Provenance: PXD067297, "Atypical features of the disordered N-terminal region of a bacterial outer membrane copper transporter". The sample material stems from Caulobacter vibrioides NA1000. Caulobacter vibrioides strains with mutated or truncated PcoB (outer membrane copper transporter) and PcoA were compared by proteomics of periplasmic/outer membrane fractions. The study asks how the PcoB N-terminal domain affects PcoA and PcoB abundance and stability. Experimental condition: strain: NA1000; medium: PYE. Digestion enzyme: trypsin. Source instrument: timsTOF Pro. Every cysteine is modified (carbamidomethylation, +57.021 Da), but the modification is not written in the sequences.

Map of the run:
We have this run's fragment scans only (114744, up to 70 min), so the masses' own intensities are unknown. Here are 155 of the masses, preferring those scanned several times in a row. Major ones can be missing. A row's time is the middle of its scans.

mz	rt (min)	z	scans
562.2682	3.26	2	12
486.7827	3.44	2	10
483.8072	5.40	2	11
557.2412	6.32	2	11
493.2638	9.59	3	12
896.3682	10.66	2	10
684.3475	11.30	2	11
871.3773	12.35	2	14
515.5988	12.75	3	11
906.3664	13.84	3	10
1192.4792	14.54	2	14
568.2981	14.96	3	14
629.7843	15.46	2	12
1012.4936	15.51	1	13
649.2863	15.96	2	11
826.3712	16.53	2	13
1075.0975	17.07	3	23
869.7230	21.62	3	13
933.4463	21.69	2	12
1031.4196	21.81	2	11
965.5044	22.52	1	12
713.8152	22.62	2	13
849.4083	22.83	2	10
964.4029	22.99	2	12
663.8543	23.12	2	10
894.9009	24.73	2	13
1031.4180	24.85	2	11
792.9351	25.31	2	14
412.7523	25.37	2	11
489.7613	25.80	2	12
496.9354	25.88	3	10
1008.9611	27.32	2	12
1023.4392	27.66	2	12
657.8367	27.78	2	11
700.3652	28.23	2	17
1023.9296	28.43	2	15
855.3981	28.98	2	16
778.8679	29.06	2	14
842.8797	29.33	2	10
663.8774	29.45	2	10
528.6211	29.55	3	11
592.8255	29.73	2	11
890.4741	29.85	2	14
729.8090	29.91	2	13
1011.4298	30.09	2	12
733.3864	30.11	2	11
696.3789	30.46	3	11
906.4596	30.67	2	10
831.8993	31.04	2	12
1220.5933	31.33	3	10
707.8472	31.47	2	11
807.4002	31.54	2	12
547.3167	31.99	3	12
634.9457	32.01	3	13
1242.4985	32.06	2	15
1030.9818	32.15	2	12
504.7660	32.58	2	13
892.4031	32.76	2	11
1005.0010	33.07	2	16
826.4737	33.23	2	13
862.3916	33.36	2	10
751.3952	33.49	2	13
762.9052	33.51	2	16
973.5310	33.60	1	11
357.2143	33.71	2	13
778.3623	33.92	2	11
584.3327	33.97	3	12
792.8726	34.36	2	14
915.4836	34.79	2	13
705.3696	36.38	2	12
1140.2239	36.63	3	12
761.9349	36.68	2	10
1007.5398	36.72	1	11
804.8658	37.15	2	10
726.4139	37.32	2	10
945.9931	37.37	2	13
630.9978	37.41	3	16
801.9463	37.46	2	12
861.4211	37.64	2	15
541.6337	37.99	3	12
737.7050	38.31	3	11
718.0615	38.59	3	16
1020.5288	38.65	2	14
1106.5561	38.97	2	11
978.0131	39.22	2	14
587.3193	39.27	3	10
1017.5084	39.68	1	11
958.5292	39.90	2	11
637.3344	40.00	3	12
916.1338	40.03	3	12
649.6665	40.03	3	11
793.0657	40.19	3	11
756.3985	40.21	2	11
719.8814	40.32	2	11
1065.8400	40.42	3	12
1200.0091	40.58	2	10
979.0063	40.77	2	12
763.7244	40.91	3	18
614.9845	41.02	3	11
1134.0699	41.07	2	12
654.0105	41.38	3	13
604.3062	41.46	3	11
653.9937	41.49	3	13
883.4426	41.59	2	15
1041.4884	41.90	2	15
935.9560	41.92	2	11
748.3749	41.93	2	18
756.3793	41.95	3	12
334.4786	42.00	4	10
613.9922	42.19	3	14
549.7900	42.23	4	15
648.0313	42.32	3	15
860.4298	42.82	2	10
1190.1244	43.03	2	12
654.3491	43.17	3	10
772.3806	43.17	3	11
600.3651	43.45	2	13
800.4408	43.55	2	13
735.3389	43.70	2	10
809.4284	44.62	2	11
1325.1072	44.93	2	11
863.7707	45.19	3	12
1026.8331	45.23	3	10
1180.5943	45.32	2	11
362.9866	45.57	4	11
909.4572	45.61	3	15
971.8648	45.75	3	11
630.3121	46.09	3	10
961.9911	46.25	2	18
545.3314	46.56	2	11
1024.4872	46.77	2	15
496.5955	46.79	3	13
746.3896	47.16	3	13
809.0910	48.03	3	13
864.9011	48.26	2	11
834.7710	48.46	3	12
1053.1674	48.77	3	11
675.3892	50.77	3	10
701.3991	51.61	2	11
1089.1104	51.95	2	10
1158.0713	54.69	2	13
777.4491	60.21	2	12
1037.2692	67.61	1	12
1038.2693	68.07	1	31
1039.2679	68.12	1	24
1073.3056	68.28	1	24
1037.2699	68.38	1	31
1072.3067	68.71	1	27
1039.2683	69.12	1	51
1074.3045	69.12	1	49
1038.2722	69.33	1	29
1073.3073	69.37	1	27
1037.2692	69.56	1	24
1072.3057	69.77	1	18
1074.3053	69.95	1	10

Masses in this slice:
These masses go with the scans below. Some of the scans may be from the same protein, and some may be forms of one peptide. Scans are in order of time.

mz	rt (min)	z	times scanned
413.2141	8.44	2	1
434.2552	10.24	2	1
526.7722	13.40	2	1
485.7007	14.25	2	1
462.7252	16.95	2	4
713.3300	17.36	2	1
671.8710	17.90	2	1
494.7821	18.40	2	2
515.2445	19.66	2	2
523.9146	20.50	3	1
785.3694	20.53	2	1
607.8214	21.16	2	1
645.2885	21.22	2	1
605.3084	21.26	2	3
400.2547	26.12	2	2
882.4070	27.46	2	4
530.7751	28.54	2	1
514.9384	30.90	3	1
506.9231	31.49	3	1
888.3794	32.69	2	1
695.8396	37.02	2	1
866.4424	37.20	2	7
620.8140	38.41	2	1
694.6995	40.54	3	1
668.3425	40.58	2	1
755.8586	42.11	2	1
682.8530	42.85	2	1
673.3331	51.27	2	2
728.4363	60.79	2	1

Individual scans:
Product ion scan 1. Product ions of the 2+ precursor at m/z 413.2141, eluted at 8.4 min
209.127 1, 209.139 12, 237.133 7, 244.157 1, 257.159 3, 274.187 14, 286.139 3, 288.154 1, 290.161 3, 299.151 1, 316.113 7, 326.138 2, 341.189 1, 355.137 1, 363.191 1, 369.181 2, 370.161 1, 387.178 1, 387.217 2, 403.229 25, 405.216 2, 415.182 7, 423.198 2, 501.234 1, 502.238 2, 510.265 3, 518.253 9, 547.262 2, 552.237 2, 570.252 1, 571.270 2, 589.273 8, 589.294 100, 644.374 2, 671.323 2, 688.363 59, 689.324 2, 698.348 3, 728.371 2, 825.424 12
Interpreted peaks:
274.19: y_2 +VR
403.23: y_3 +E
518.25: y_4 +D
589.29: y_5 +A
688.36: y_6 +V
237.13: b_2 +HV
423.20: b_4 +AD
552.24: b_5 +E
257.16: y_2-NH3
501.23: y_4-NH3
290.16: b_3-H2O
209.14: a_2
825.42: p
286.14: int. VAD
316.11: int. ADE
415.18: int. VADE
Peptide matches:
1. HVADEVR (high)
Protein: Methionine synthase (CCNA_02222, A0A0H3CBH9)

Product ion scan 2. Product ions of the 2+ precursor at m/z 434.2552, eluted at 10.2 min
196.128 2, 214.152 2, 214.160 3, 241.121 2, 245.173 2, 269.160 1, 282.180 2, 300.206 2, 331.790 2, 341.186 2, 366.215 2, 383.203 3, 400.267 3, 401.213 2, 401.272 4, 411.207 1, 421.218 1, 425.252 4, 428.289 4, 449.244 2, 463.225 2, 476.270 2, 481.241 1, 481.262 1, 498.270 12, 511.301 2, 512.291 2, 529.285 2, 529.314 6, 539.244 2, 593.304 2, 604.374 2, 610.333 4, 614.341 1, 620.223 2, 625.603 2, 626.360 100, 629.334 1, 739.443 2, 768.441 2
Interpreted peaks:
400.27: y_3 +RPK
529.31: y_4 +E
626.36: y_5 +P
739.44: y_6 +I
511.30: y_4-H2O
512.29: y_4-NH3
214.15: a_2
425.25: p-H2O++
383.20: int. PER
Peptide matches:
1. QIPERPK (fairly high)
Protein: Methionine synthase (CCNA_02222, A0A0H3CBH9)

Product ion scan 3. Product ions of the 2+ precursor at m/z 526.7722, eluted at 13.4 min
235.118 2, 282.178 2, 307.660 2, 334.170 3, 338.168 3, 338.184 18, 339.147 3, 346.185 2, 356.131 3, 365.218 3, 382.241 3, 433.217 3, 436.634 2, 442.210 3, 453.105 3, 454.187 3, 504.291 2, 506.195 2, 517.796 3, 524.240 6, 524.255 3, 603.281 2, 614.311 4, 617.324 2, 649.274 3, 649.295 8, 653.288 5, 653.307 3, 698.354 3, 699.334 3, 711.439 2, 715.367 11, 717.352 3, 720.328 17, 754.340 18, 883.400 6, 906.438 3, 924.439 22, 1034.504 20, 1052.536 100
Interpreted peaks:
338.18: y_2 +YR
524.24: y_4 +AD
653.29: y_5 +E
754.34: y_6 +T
924.44: y_8 +GL
715.37: b_7
906.44: y_8-H2O
282.18: b_3-NH3
382.24: b_4-H2O
1052.54: p
Peptide matches:
1. KGLTEADYR (high)
Protein: Methionine synthase (CCNA_02222, A0A0H3CBH9)

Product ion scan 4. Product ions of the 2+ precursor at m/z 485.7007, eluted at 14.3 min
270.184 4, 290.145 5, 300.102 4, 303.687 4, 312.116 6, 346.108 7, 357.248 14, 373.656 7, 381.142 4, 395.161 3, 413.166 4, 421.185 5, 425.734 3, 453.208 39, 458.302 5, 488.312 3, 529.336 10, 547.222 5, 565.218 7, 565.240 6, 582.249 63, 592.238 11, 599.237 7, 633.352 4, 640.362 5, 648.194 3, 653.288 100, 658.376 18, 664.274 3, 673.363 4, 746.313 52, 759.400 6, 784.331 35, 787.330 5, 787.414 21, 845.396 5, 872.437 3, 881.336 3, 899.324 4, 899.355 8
Interpreted peaks:
290.15: y_2 +DR
453.21: y_3 +Y
582.25: y_4 +E
653.29: y_5 +A
784.33: y_6 +M
899.36: y_7 +D
565.22: y_4-NH3
881.34: y_7-H2O
300.10: b_3-H2O
Peptide matches:
1. ADMAEYDR (high)
Protein: Isocitrate lyase (CCNA_01841, A0A0H3C983)

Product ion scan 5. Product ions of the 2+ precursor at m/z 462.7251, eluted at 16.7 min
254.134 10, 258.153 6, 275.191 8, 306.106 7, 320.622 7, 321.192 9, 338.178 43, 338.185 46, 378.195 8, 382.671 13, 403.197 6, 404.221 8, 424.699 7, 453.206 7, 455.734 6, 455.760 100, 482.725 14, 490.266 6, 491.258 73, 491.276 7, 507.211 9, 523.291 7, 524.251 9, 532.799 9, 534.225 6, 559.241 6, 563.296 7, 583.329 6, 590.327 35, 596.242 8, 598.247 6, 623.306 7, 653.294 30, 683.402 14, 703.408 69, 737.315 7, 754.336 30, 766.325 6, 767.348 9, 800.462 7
Compared with scan 3, the neutral mass is about 128.09 Da lighter. Shared peaks include that scan's y_2, y_4, y_5 and y_6.
Interpreted peaks:
338.19: y_2 +YR
524.25: y_4 +AD
653.29: y_5 +E
754.34: y_6 +T
737.32: y_6-NH3
Peptide matches:
1. GLTEADYR (high)
Protein: Methionine synthase (CCNA_02222, A0A0H3CBH9)

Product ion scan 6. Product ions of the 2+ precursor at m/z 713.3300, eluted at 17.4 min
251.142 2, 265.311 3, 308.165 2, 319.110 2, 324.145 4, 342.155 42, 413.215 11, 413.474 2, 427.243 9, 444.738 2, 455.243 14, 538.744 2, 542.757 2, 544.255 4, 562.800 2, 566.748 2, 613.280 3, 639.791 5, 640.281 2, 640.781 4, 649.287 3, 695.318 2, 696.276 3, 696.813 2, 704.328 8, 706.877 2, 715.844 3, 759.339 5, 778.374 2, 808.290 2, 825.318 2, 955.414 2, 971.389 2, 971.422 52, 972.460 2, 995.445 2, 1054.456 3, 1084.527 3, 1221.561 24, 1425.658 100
Interpreted peaks:
413.22: y_3 +HEK
544.26: y_4 +M
759.34: y_6 +QS
971.42: y_8 +PD
1084.53: y_9 +L
542.76: y_9++
1221.56: y_10 +H
639.79: y_11++ +G
342.16: b_3 +FGH
455.24: b_4 +L
640.28: b_11++
613.28: y_5-H2O
324.15: b_3-H2O
995.45: b_9-H2O
566.75: b_10-H2O++
427.24: a_4
704.33: p-H2O++
1425.66: p
696.28: int. PDQSMH
Peptide matches:
1. FGHLPDQSMHEK (high)
Protein: Isocitrate lyase (CCNA_01841, A0A0H3C983)

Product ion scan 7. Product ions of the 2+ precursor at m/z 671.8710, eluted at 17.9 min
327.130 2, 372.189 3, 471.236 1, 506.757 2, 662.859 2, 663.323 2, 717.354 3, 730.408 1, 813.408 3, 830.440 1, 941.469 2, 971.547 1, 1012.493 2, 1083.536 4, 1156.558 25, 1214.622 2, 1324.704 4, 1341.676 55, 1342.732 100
Interpreted peaks:
730.41: y_7
971.55: y_9 +QI
1214.62: y_12 +AGD
372.19: b_4
813.41: b_8
941.47: b_9 +Q
471.24: b_9++
1012.49: b_10 +A
506.76: b_10++
1083.54: b_11 +A
662.86: p-H2O++
1342.73: p
Peptide matches:
1. KAGDQIAEQAAIK (fairly high)
Protein: Isocitrate lyase (CCNA_01841, A0A0H3C983)

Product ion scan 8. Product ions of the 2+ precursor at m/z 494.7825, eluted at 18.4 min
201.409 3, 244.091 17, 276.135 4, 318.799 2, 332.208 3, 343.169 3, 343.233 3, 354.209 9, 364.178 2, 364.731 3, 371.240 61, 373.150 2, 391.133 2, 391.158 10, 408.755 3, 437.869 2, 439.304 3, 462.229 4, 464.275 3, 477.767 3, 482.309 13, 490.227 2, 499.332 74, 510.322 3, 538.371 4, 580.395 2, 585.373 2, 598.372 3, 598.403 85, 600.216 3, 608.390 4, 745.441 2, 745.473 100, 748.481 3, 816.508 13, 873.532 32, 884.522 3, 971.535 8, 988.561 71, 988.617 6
Interpreted peaks:
371.24: y_3 +PVR
499.33: y_4 +K
598.40: y_5 +V
745.47: y_6 +F
816.51: y_7 +A
408.76: y_7++
873.53: y_8 +G
244.09: b_3 +DGA
391.16: b_4 +F
490.23: b_5 +V
354.21: y_3-NH3
482.31: y_4-NH3
364.73: y_6-NH3++
373.15: b_4-H2O
988.56: p
276.14: int. GAF
Peptide matches:
1. DGAFVKPVR (high)
Protein: Isocitrate lyase (CCNA_01841, A0A0H3C983)

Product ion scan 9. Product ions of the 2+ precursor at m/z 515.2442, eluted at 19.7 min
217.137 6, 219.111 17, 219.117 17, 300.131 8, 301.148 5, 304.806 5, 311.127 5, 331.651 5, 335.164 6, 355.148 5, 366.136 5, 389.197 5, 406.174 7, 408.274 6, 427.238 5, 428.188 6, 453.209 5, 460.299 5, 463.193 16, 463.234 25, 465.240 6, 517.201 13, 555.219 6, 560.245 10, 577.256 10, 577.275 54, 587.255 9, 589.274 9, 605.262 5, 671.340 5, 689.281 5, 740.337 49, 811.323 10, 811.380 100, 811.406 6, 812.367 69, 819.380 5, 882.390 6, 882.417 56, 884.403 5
Interpreted peaks:
463.23: y_4
577.28: y_5 +N
740.34: y_6 +Y
811.38: y_7 +A
882.42: y_8 +A
219.11: b_2 +FA
453.21: b_4 +AY
560.25: y_5-NH3
300.13: int. NGQ
406.17: int. AYNG
463.19: int. YNGQ
Peptide matches:
1. FAAYNGQMK (high)
Protein: Methionine synthase (CCNA_02222, A0A0H3CBH9)

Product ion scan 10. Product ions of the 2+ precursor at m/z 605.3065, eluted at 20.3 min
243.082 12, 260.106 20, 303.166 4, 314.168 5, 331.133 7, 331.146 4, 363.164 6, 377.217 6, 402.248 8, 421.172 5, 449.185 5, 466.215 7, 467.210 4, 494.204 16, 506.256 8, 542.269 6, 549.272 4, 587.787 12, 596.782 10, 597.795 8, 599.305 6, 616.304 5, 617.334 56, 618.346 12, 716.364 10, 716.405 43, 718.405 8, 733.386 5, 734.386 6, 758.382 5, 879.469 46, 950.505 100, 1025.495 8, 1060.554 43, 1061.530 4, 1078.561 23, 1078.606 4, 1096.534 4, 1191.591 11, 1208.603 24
Interpreted peaks:
402.25: y_3 +VQR
617.33: y_5 +NT
716.41: y_6 +V
879.47: y_7 +Y
950.51: y_8 +A
1078.56: y_9 +Q
260.11: b_2 +MQ
331.15: b_3 +A
494.20: b_4 +Y
1060.55: y_9-H2O
1061.53: y_9-NH3
243.08: b_2-NH3
466.22: a_4
596.78: p-NH3++
363.16: int. QAY
Peptide matches:
1. MQAYVNTVQR (high)
Protein: Isocitrate lyase (CCNA_01841, A0A0H3C983)

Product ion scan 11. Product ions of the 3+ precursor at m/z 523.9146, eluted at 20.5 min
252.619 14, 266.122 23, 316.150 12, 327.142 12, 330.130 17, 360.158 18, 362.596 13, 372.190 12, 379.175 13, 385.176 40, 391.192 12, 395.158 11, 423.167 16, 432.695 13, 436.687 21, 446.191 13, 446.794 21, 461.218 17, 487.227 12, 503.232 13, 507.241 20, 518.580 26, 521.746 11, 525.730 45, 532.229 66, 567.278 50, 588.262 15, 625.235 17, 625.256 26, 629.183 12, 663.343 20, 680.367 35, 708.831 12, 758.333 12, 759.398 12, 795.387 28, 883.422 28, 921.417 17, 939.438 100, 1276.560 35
Interpreted peaks:
567.28: y_5
680.37: y_6 +L
795.39: y_7 +D
939.44: y_9 +GS
266.12: b_2 +HQ
532.23: b_4 +HE
316.15: b_5++ +V
588.26: b_11++
1276.56: b_12 +T
663.34: y_6-NH3
921.42: y_9-H2O
461.22: y_9-H2O++
385.18: b_3-H2O
758.33: b_7-NH3
379.18: b_7-H2O++
436.69: b_8-H2O++
521.75: b_10-H2O++
Peptide matches:
1. HQHEVGSDLGDTFK (high)
Protein: Isocitrate lyase (CCNA_01841, A0A0H3C983)

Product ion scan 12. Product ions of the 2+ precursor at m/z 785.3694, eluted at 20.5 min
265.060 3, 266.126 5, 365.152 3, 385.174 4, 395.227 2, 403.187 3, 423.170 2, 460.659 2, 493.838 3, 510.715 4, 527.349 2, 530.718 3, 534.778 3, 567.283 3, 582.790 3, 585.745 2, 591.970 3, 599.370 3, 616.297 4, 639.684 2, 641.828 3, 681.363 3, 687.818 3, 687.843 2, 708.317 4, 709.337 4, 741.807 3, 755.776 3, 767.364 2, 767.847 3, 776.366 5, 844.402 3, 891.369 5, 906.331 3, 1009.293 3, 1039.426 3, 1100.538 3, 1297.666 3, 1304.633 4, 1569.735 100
Interpreted peaks:
395.23: y_3 +TFK
567.28: y_5 +GD
1304.63: y_12
266.13: b_2 +HQ
403.19: b_3 +H
708.32: y_13-NH3++
385.17: b_3-H2O
776.37: p-H2O++
1569.74: p
Peptide matches:
1. HQHEVGSDLGDTFK (fairly high)
Protein: Isocitrate lyase (CCNA_01841, A0A0H3C983)

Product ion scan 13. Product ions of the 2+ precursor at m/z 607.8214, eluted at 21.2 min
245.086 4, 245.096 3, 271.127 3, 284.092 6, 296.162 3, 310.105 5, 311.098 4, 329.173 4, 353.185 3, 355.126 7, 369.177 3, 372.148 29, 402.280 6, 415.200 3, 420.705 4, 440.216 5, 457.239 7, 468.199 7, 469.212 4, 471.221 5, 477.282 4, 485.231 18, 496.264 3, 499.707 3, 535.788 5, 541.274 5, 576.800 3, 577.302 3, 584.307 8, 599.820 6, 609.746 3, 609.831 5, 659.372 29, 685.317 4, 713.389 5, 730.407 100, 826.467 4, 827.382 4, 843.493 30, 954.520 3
Interpreted peaks:
659.37: y_6
730.41: y_7 +A
843.49: y_8 +I
372.15: b_4
485.23: b_5 +I
685.32: b_7 +AE
713.39: y_7-NH3
826.47: y_8-NH3
954.52: y_9-NH3
477.28: y_9-H2O++
355.13: b_4-NH3
457.24: a_5
Peptide matches:
1. AGDQIAEQAAIK (fairly high)
Protein: Isocitrate lyase (CCNA_01841, A0A0H3C983)

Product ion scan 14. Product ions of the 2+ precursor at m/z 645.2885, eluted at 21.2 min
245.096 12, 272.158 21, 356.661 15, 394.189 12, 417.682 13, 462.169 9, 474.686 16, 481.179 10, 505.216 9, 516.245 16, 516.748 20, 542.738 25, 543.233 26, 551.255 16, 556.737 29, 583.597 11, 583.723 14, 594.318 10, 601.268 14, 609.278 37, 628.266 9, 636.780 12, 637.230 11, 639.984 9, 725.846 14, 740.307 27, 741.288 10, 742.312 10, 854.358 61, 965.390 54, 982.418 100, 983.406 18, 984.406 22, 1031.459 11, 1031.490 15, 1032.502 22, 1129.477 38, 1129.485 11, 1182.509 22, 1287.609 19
Interpreted peaks:
394.19: b_5
609.28: b_7 +NT
740.31: b_8 +M
854.36: b_9 +N
982.42: b_10 +Q
1129.49: b_11 +F
601.27: y_12-NH3++
965.39: b_10-NH3
556.74: b_11-NH3++
1182.51: b_12-H2O
636.78: p-NH3++
Peptide matches:
1. AGGHANTMNQFAA (high)
Protein: Isocitrate lyase (CCNA_01841, A0A0H3C983)

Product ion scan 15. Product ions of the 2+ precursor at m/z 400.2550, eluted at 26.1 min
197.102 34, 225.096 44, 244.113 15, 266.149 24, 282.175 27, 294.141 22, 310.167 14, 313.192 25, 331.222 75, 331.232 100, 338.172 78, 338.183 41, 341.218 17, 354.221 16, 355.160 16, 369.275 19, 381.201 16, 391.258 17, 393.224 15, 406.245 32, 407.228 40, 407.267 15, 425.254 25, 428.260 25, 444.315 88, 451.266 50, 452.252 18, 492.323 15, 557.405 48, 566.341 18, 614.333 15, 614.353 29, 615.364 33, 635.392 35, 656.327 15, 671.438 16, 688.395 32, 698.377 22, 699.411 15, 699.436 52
Interpreted peaks:
331.23: y_3 +LAK
444.32: y_4 +L
557.41: y_5 +L
671.44: y_6 +N
225.10: b_2-H2O
338.18: b_3-H2O
451.27: b_4-H2O
452.25: b_4-NH3
635.39: b_6-H2O
341.22: int. NLL
Peptide matches:
1. QNLLLAK (fairly high)
Protein: ABC2-family membrane transporter (CCNA_01334, A0A0H3C7U3)

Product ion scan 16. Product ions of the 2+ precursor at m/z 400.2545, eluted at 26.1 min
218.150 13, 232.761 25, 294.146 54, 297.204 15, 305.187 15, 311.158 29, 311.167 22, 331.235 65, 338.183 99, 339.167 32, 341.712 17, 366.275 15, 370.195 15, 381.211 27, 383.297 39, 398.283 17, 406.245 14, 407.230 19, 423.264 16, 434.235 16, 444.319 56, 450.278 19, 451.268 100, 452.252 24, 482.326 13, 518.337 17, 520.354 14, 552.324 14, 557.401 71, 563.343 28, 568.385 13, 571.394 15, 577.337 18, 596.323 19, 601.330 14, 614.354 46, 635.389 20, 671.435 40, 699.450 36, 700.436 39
Same precursor as scan 15 and at about the same time. Shared peaks include that scan's y_3, y_4 and y_5.
Interpreted peaks:
218.15: y_2 +AK
331.24: y_3 +L
444.32: y_4 +L
557.40: y_5 +L
338.18: b_3-H2O
339.17: b_3-NH3
451.27: b_4-H2O
452.25: b_4-NH3
635.39: b_6-H2O
Peptide matches:
1. QNLLLAK (high)
Protein: ABC2-family membrane transporter (CCNA_01334, A0A0H3C7U3)

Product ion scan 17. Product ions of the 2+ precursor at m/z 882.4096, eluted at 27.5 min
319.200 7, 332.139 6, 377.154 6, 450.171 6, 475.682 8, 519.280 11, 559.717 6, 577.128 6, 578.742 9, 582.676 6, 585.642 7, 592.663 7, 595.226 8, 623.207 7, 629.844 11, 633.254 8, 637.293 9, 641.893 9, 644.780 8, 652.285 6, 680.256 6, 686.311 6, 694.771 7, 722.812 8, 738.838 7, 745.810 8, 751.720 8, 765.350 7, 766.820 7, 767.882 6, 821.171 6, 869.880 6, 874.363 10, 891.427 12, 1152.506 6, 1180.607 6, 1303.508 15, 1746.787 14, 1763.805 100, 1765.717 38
Interpreted peaks:
519.28: y_5
633.25: b_6
1763.81: p
Peptide matches:
1. AGACCLQIENQVSDAK (low)
Protein: Isocitrate lyase (CCNA_01841, A0A0H3C983), if the peptide is right

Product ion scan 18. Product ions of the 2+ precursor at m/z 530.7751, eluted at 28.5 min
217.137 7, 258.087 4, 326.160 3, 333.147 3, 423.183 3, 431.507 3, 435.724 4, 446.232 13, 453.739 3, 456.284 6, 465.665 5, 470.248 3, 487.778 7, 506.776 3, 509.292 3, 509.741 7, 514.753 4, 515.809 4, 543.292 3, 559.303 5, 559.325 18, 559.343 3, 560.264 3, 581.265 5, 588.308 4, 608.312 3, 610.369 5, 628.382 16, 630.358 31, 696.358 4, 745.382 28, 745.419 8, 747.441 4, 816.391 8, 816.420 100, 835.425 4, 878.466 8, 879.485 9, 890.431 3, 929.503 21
Interpreted peaks:
446.23: y_4
559.33: y_5 +I
630.36: y_6 +A
745.38: y_7 +D
816.42: y_8 +A
929.50: y_9 +L
217.14: a_2
Peptide matches:
1. MLADAIAAER (high)
Protein: ABC2-family membrane transporter (CCNA_01334, A0A0H3C7U3)

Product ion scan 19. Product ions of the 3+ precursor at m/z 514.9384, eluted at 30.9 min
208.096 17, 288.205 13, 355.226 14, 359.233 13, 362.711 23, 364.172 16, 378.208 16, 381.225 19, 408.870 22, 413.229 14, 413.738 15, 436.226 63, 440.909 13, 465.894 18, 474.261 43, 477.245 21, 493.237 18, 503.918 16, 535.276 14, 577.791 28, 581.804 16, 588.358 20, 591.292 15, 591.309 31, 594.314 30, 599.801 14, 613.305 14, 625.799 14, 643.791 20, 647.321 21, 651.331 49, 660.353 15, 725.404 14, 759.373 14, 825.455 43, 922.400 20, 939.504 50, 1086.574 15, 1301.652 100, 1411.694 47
Interpreted peaks:
359.23: y_3 +IAR
474.26: y_4 +D
362.71: y_6++ +HL
825.46: y_7 +T
413.23: y_7++
939.50: y_8 +N
1086.57: y_9 +F
594.31: y_10++ +T
1301.65: y_11 +N
651.33: y_11++
477.25: y_12+++ +Q
535.28: b_9++
1411.69: y_12-H2O
Peptide matches:
1. LQNTFNTHLDIAR (high)
Protein: Isocitrate lyase (CCNA_01841, A0A0H3C983)

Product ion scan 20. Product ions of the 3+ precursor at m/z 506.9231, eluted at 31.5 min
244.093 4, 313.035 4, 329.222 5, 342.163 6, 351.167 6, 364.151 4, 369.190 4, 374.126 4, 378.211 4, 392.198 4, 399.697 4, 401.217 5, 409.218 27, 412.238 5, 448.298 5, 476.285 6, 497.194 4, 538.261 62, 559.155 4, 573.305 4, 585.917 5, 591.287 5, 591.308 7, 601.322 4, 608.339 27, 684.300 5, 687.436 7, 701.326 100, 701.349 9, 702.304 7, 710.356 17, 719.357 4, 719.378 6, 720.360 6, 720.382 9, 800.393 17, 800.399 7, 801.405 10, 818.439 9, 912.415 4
Interpreted peaks:
409.22: y_3 +AYR
538.26: y_4 +E
701.33: y_5 +Y
351.17: y_5++
800.39: y_6 +V
329.22: b_3 +KVT
476.29: b_4 +F
591.31: b_5 +D
719.38: b_6 +Q
818.44: b_7 +V
591.29: b_10++ +YEA
392.20: y_3-NH3
684.30: y_5-NH3
342.16: y_5-H2O++
573.31: b_5-H2O
701.35: b_6-H2O
801.41: b_7-NH3
401.22: b_7-NH3++
244.09: int. DQ
364.15: int. TFD
Peptide matches:
1. KVTFDQVYEAYR (high)
Protein: Methionine synthase (CCNA_02222, A0A0H3CBH9)

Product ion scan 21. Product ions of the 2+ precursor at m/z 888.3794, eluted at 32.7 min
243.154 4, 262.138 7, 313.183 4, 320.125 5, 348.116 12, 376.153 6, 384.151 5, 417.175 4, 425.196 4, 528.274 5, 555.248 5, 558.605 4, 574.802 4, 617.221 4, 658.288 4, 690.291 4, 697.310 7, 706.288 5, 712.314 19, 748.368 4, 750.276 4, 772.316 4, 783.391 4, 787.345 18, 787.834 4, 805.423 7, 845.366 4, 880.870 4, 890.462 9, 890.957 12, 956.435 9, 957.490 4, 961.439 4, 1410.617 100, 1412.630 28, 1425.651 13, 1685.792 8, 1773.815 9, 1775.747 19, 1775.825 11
Interpreted peaks:
262.14: y_2 +DK
425.20: y_3 +Y
712.31: y_6 +SAE
956.44: y_8 +LM
1410.62: y_13
787.35: y_14++ +Y
348.12: b_3-H2O
617.22: b_6-H2O
1775.75: p
384.15: int. PDGN
Peptide matches:
1. DSYPDGNALMSAEYDK (fairly high)
Protein: Isocitrate lyase (CCNA_01841, A0A0H3C983)

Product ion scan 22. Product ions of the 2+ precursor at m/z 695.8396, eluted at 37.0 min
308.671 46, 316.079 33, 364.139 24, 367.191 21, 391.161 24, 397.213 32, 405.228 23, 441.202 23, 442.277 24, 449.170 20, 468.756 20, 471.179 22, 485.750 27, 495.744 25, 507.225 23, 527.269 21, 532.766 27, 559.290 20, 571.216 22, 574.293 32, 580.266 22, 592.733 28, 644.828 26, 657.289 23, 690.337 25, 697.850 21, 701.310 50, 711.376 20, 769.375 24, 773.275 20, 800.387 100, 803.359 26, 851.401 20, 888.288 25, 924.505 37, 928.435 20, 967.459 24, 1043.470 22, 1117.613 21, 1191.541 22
Interpreted peaks:
800.39: y_6
928.44: y_7 +Q
1043.47: y_8 +D
690.34: b_6
Peptide matches:
1. VTFDQVYEAYR (fairly high)
Protein: Methionine synthase (CCNA_02222, A0A0H3CBH9)

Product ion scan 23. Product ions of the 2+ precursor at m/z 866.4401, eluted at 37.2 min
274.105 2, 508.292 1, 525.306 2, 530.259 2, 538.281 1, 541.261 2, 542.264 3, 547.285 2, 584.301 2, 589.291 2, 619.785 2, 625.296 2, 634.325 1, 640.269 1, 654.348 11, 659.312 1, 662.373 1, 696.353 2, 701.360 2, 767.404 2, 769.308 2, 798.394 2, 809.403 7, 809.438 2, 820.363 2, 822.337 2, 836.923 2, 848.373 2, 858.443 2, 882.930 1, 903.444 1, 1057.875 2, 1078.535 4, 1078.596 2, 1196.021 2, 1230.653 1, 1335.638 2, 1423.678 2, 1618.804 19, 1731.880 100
Interpreted peaks:
538.28: y_4
696.35: y_6 +AS
809.44: y_7 +L
1078.54: y_10 +PGD
1335.64: y_12 +QE
1618.80: y_15 +PVS
525.31: b_5
654.35: b_6 +E
659.31: y_12-H2O++
1731.88: p
274.11: int. ASD
541.26: int. PVSQE
Peptide matches:
1. IPVSQEPGDLASDYIK (fairly high)
Protein: Isocitrate lyase (CCNA_01841, A0A0H3C983)

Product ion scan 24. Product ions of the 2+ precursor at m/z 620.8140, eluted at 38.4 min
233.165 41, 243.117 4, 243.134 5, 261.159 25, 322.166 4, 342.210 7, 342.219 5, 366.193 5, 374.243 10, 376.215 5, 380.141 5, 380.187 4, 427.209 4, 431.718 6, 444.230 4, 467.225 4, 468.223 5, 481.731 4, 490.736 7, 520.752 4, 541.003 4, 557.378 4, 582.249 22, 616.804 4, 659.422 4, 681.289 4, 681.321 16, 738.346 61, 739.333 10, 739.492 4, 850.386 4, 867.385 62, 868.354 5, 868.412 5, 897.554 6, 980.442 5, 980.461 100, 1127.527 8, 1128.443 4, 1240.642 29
Interpreted peaks:
467.23: y_3 +EYR
582.25: y_4 +D
681.32: y_5 +V
738.35: y_6 +G
867.39: y_7 +E
980.46: y_8 +L
490.74: y_8++
1127.53: y_9 +F
261.16: b_2 +LF
374.24: b_3 +L
481.73: y_8-H2O++
233.17: a_2
243.13: int. LE
Peptide matches:
1. LFLEGVDEYR (high)
Protein: NTF2 superfamily protein (CCNA_03898, A0A0H3ICS7)

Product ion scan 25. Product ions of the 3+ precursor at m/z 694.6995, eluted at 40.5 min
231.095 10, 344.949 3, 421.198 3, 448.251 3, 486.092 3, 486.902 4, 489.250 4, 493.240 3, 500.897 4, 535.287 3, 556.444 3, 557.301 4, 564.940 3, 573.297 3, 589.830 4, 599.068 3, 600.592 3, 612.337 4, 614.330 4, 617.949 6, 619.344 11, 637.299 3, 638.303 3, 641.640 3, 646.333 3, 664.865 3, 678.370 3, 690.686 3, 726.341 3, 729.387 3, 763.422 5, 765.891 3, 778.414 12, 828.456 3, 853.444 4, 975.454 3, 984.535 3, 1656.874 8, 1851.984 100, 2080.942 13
Interpreted peaks: none
Peptide matches: no reliable match

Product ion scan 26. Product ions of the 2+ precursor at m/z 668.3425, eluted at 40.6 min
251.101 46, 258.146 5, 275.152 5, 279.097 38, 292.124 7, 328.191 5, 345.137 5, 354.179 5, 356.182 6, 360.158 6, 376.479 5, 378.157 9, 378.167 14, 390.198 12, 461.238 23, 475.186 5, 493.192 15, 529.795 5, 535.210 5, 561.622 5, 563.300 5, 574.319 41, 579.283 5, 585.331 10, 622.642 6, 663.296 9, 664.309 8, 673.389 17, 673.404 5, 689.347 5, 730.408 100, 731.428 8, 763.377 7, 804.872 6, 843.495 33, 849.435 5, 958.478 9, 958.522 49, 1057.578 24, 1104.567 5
Interpreted peaks:
390.20: y_3 +DQK
461.24: y_4 +A
574.32: y_5 +L
673.39: y_6 +V
730.41: y_7 +G
843.50: y_8 +L
958.52: y_9 +D
1057.58: y_10 +V
279.10: b_2 +DY
378.17: b_3 +V
493.19: b_4 +D
663.30: b_6 +LG
258.15: y_2-NH3
328.19: y_6-H2O++
360.16: b_3-H2O
475.19: b_4-H2O
251.10: a_2
Peptide matches:
1. DYVDLGVLADQK (high)
Protein: NTF2 superfamily protein (CCNA_03898, A0A0H3ICS7)

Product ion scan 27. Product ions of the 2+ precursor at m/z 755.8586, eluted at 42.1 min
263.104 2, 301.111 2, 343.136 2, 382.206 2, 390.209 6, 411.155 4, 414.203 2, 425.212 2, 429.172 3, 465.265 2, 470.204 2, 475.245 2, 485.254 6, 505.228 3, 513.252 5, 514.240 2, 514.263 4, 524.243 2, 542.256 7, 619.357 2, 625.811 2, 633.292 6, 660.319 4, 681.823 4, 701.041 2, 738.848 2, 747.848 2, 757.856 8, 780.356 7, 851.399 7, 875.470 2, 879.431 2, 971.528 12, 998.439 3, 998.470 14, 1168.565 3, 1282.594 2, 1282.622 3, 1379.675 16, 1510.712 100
Interpreted peaks:
390.21: y_4
505.23: y_5 +D
633.29: y_6 +Q
780.36: y_7 +F
851.40: y_8 +A
998.47: y_9 +F
1168.57: y_11 +GL
1282.62: y_12 +N
1379.68: y_13 +P
513.25: b_5
660.32: b_6 +F
681.82: y_13-NH3++
485.25: a_5
1510.71: p
301.11: int. QDG
382.21: int. PNGL
Peptide matches:
1. MPNGLFAFQDGTGR (high)
Protein: Isocitrate lyase (CCNA_01841, A0A0H3C983)

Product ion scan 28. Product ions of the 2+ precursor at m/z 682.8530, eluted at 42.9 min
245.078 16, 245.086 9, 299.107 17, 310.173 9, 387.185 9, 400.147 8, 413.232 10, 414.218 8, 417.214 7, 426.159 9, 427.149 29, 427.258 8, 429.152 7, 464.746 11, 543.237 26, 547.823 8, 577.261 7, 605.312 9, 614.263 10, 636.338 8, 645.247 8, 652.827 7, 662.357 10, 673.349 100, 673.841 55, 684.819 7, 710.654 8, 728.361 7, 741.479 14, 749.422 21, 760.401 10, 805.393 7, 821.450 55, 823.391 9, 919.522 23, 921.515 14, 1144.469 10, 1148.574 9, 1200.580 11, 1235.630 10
Interpreted peaks:
636.34: y_5
749.42: y_6 +I
919.52: y_8 +VA
543.24: b_5
426.16: b_4-H2O
427.15: b_4-NH3
823.39: b_8-H2O
673.35: p-NH3++
Peptide matches:
1. QADEVAINDLFK as its M+2 isotope (medium)
Protein: Isocitrate lyase (CCNA_01841, A0A0H3C983), if the peptide is right

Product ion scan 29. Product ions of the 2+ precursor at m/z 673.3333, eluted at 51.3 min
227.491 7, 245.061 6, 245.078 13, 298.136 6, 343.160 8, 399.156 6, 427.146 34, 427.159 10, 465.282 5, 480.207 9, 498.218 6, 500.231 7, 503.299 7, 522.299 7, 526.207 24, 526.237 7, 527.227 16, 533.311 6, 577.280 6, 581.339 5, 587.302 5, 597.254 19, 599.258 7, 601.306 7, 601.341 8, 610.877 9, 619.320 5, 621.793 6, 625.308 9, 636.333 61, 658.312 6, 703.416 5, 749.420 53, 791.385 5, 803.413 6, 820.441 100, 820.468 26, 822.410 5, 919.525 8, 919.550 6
Interpreted peaks:
522.30: y_4
636.33: y_5 +N
749.42: y_6 +I
820.47: y_7 +A
919.53: y_8 +V
427.15: b_4
526.21: b_5 +V
597.25: b_6 +A
619.32: y_5-NH3
498.22: a_5
245.08: int. DE
343.16: int. IND
Peptide matches:
1. [-17.0265]-QADEVAINDLFK (fairly high)
Protein: Isocitrate lyase (CCNA_01841, A0A0H3C983)

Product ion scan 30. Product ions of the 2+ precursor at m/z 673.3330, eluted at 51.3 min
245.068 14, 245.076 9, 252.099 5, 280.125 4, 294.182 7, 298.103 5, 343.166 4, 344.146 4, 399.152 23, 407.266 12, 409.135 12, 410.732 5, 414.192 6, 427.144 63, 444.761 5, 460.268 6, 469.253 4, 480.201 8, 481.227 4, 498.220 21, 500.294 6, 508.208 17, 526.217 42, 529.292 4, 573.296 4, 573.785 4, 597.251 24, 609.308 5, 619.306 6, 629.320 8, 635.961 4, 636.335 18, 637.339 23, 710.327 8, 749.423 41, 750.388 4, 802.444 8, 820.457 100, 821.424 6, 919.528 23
Same precursor as scan 29 and at about the same time. Recurring here: that scan's b_4, b_5, b_6, y_5, y_6, y_7 and y_8.
Interpreted peaks:
294.18: y_2 +FK
407.27: y_3 +L
636.34: y_5 +ND
749.42: y_6 +I
820.46: y_7 +A
410.73: y_7++
919.53: y_8 +V
460.27: y_8++
298.10: b_3 +[-17.0265]-QAD
427.14: b_4 +E
526.22: b_5 +V
597.25: b_6 +A
710.33: b_7 +I
619.31: y_5-NH3
802.44: y_7-H2O
573.30: y_10-H2O++
573.79: y_10-NH3++
609.31: y_11-NH3++
409.14: b_4-H2O
508.21: b_5-H2O
399.15: a_4
498.22: a_5
245.08: int. DE
344.15: int. DEV
Peptide matches:
1. [-17.0265]-QADEVAINDLFK (high)
Protein: Isocitrate lyase (CCNA_01841, A0A0H3C983)

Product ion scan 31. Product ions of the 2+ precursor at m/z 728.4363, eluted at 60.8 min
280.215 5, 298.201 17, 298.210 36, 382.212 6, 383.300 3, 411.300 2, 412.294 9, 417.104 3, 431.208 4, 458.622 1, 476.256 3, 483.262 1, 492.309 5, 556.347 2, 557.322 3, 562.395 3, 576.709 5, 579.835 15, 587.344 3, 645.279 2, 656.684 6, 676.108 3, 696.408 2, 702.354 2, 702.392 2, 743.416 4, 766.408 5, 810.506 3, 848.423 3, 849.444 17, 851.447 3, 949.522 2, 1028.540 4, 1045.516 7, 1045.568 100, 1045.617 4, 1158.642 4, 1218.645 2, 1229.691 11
Interpreted peaks:
587.34: y_5
702.39: y_6 +D
849.44: y_7 +F
1045.57: y_9 +PV
1158.64: y_10 +L
579.84: y_10++
1229.69: y_11 +A
298.21: b_3 +LLA
411.30: b_4 +L
1028.54: y_9-NH3
383.30: a_4
Peptide matches:
1. LLALPVFDADLLR (fairly high)
Protein: ABC2-family membrane transporter (CCNA_01334, A0A0H3C7U3)

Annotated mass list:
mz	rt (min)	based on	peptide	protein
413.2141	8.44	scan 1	HVADEVR	Methionine synthase (A0A0H3CBH9)
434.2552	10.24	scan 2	QIPERPK	Methionine synthase (A0A0H3CBH9)
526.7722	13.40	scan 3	KGLTEADYR	Methionine synthase (A0A0H3CBH9)
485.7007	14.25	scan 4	ADMAEYDR	Isocitrate lyase (A0A0H3C983)
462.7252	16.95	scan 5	GLTEADYR	Methionine synthase (A0A0H3CBH9)
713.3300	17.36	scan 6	FGHLPDQSMHEK	Isocitrate lyase (A0A0H3C983)
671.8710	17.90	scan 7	KAGDQIAEQAAIK	Isocitrate lyase (A0A0H3C983)
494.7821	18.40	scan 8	DGAFVKPVR	Isocitrate lyase (A0A0H3C983)
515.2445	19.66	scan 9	FAAYNGQMK	Methionine synthase (A0A0H3CBH9)
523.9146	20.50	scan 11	HQHEVGSDLGDTFK	Isocitrate lyase (A0A0H3C983)
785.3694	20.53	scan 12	HQHEVGSDLGDTFK	Isocitrate lyase (A0A0H3C983)
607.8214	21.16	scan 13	AGDQIAEQAAIK	Isocitrate lyase (A0A0H3C983)
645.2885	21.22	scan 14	AGGHANTMNQFAA	Isocitrate lyase (A0A0H3C983)
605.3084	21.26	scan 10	MQAYVNTVQR	Isocitrate lyase (A0A0H3C983)
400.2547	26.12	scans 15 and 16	QNLLLAK	ABC2-family membrane transporter (A0A0H3C7U3)
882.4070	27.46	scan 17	AGACCLQIENQVSDAK (uncertain)	Isocitrate lyase (A0A0H3C983), if the peptide is right
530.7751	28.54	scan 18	MLADAIAAER	ABC2-family membrane transporter (A0A0H3C7U3)
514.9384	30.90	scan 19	LQNTFNTHLDIAR	Isocitrate lyase (A0A0H3C983)
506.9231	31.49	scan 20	KVTFDQVYEAYR	Methionine synthase (A0A0H3CBH9)
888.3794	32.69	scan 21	DSYPDGNALMSAEYDK	Isocitrate lyase (A0A0H3C983)
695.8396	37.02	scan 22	VTFDQVYEAYR	Methionine synthase (A0A0H3CBH9)
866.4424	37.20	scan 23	IPVSQEPGDLASDYIK	Isocitrate lyase (A0A0H3C983)
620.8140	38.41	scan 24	LFLEGVDEYR	NTF2 superfamily protein (A0A0H3ICS7)
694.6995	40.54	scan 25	no label	-
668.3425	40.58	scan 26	DYVDLGVLADQK	NTF2 superfamily protein (A0A0H3ICS7)
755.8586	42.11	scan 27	MPNGLFAFQDGTGR	Isocitrate lyase (A0A0H3C983)
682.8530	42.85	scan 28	QADEVAINDLFK as its M+2 isotope (uncertain)	Isocitrate lyase (A0A0H3C983), if the peptide is right
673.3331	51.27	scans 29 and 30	[-17.0265]-QADEVAINDLFK	Isocitrate lyase (A0A0H3C983)
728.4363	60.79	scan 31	LLALPVFDADLLR	ABC2-family membrane transporter (A0A0H3C7U3)

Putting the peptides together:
- Scans 1, 2, 3, 5, 9, 20 and 22: 7 peptides of Methionine synthase (CCNA_02222, A0A0H3CBH9). These scans cover residues 36-44, 48-56, 160-171, 327-333 and 339-345 of its 358 residues.
- Scans 4, 6, 7, 8, 10, 11, 12, 13, 14, 19, 21, 23, 27, 29 and 30: 13 peptides of Isocitrate lyase (CCNA_01841, A0A0H3C983). These scans cover residues 37-49, 57-64, 114-125, 141-152, 159-171, 274-289, 312-334, 412-427, 481-490, 502-515 and 526-538 of its 539 residues. Scans 17 and 28 may belong here too.
- Scans 15, 16, 18 and 31: 3 peptides of ABC2-family membrane transporter (CCNA_01334, A0A0H3C7U3). These scans cover residues 1-10, 104-110 and 218-230 of its 276 residues.
- Scans 24 and 26: 2 peptides of NTF2 superfamily protein (CCNA_03898, A0A0H3ICS7). These scans cover residues 77-86 and 113-124 of its 145 residues.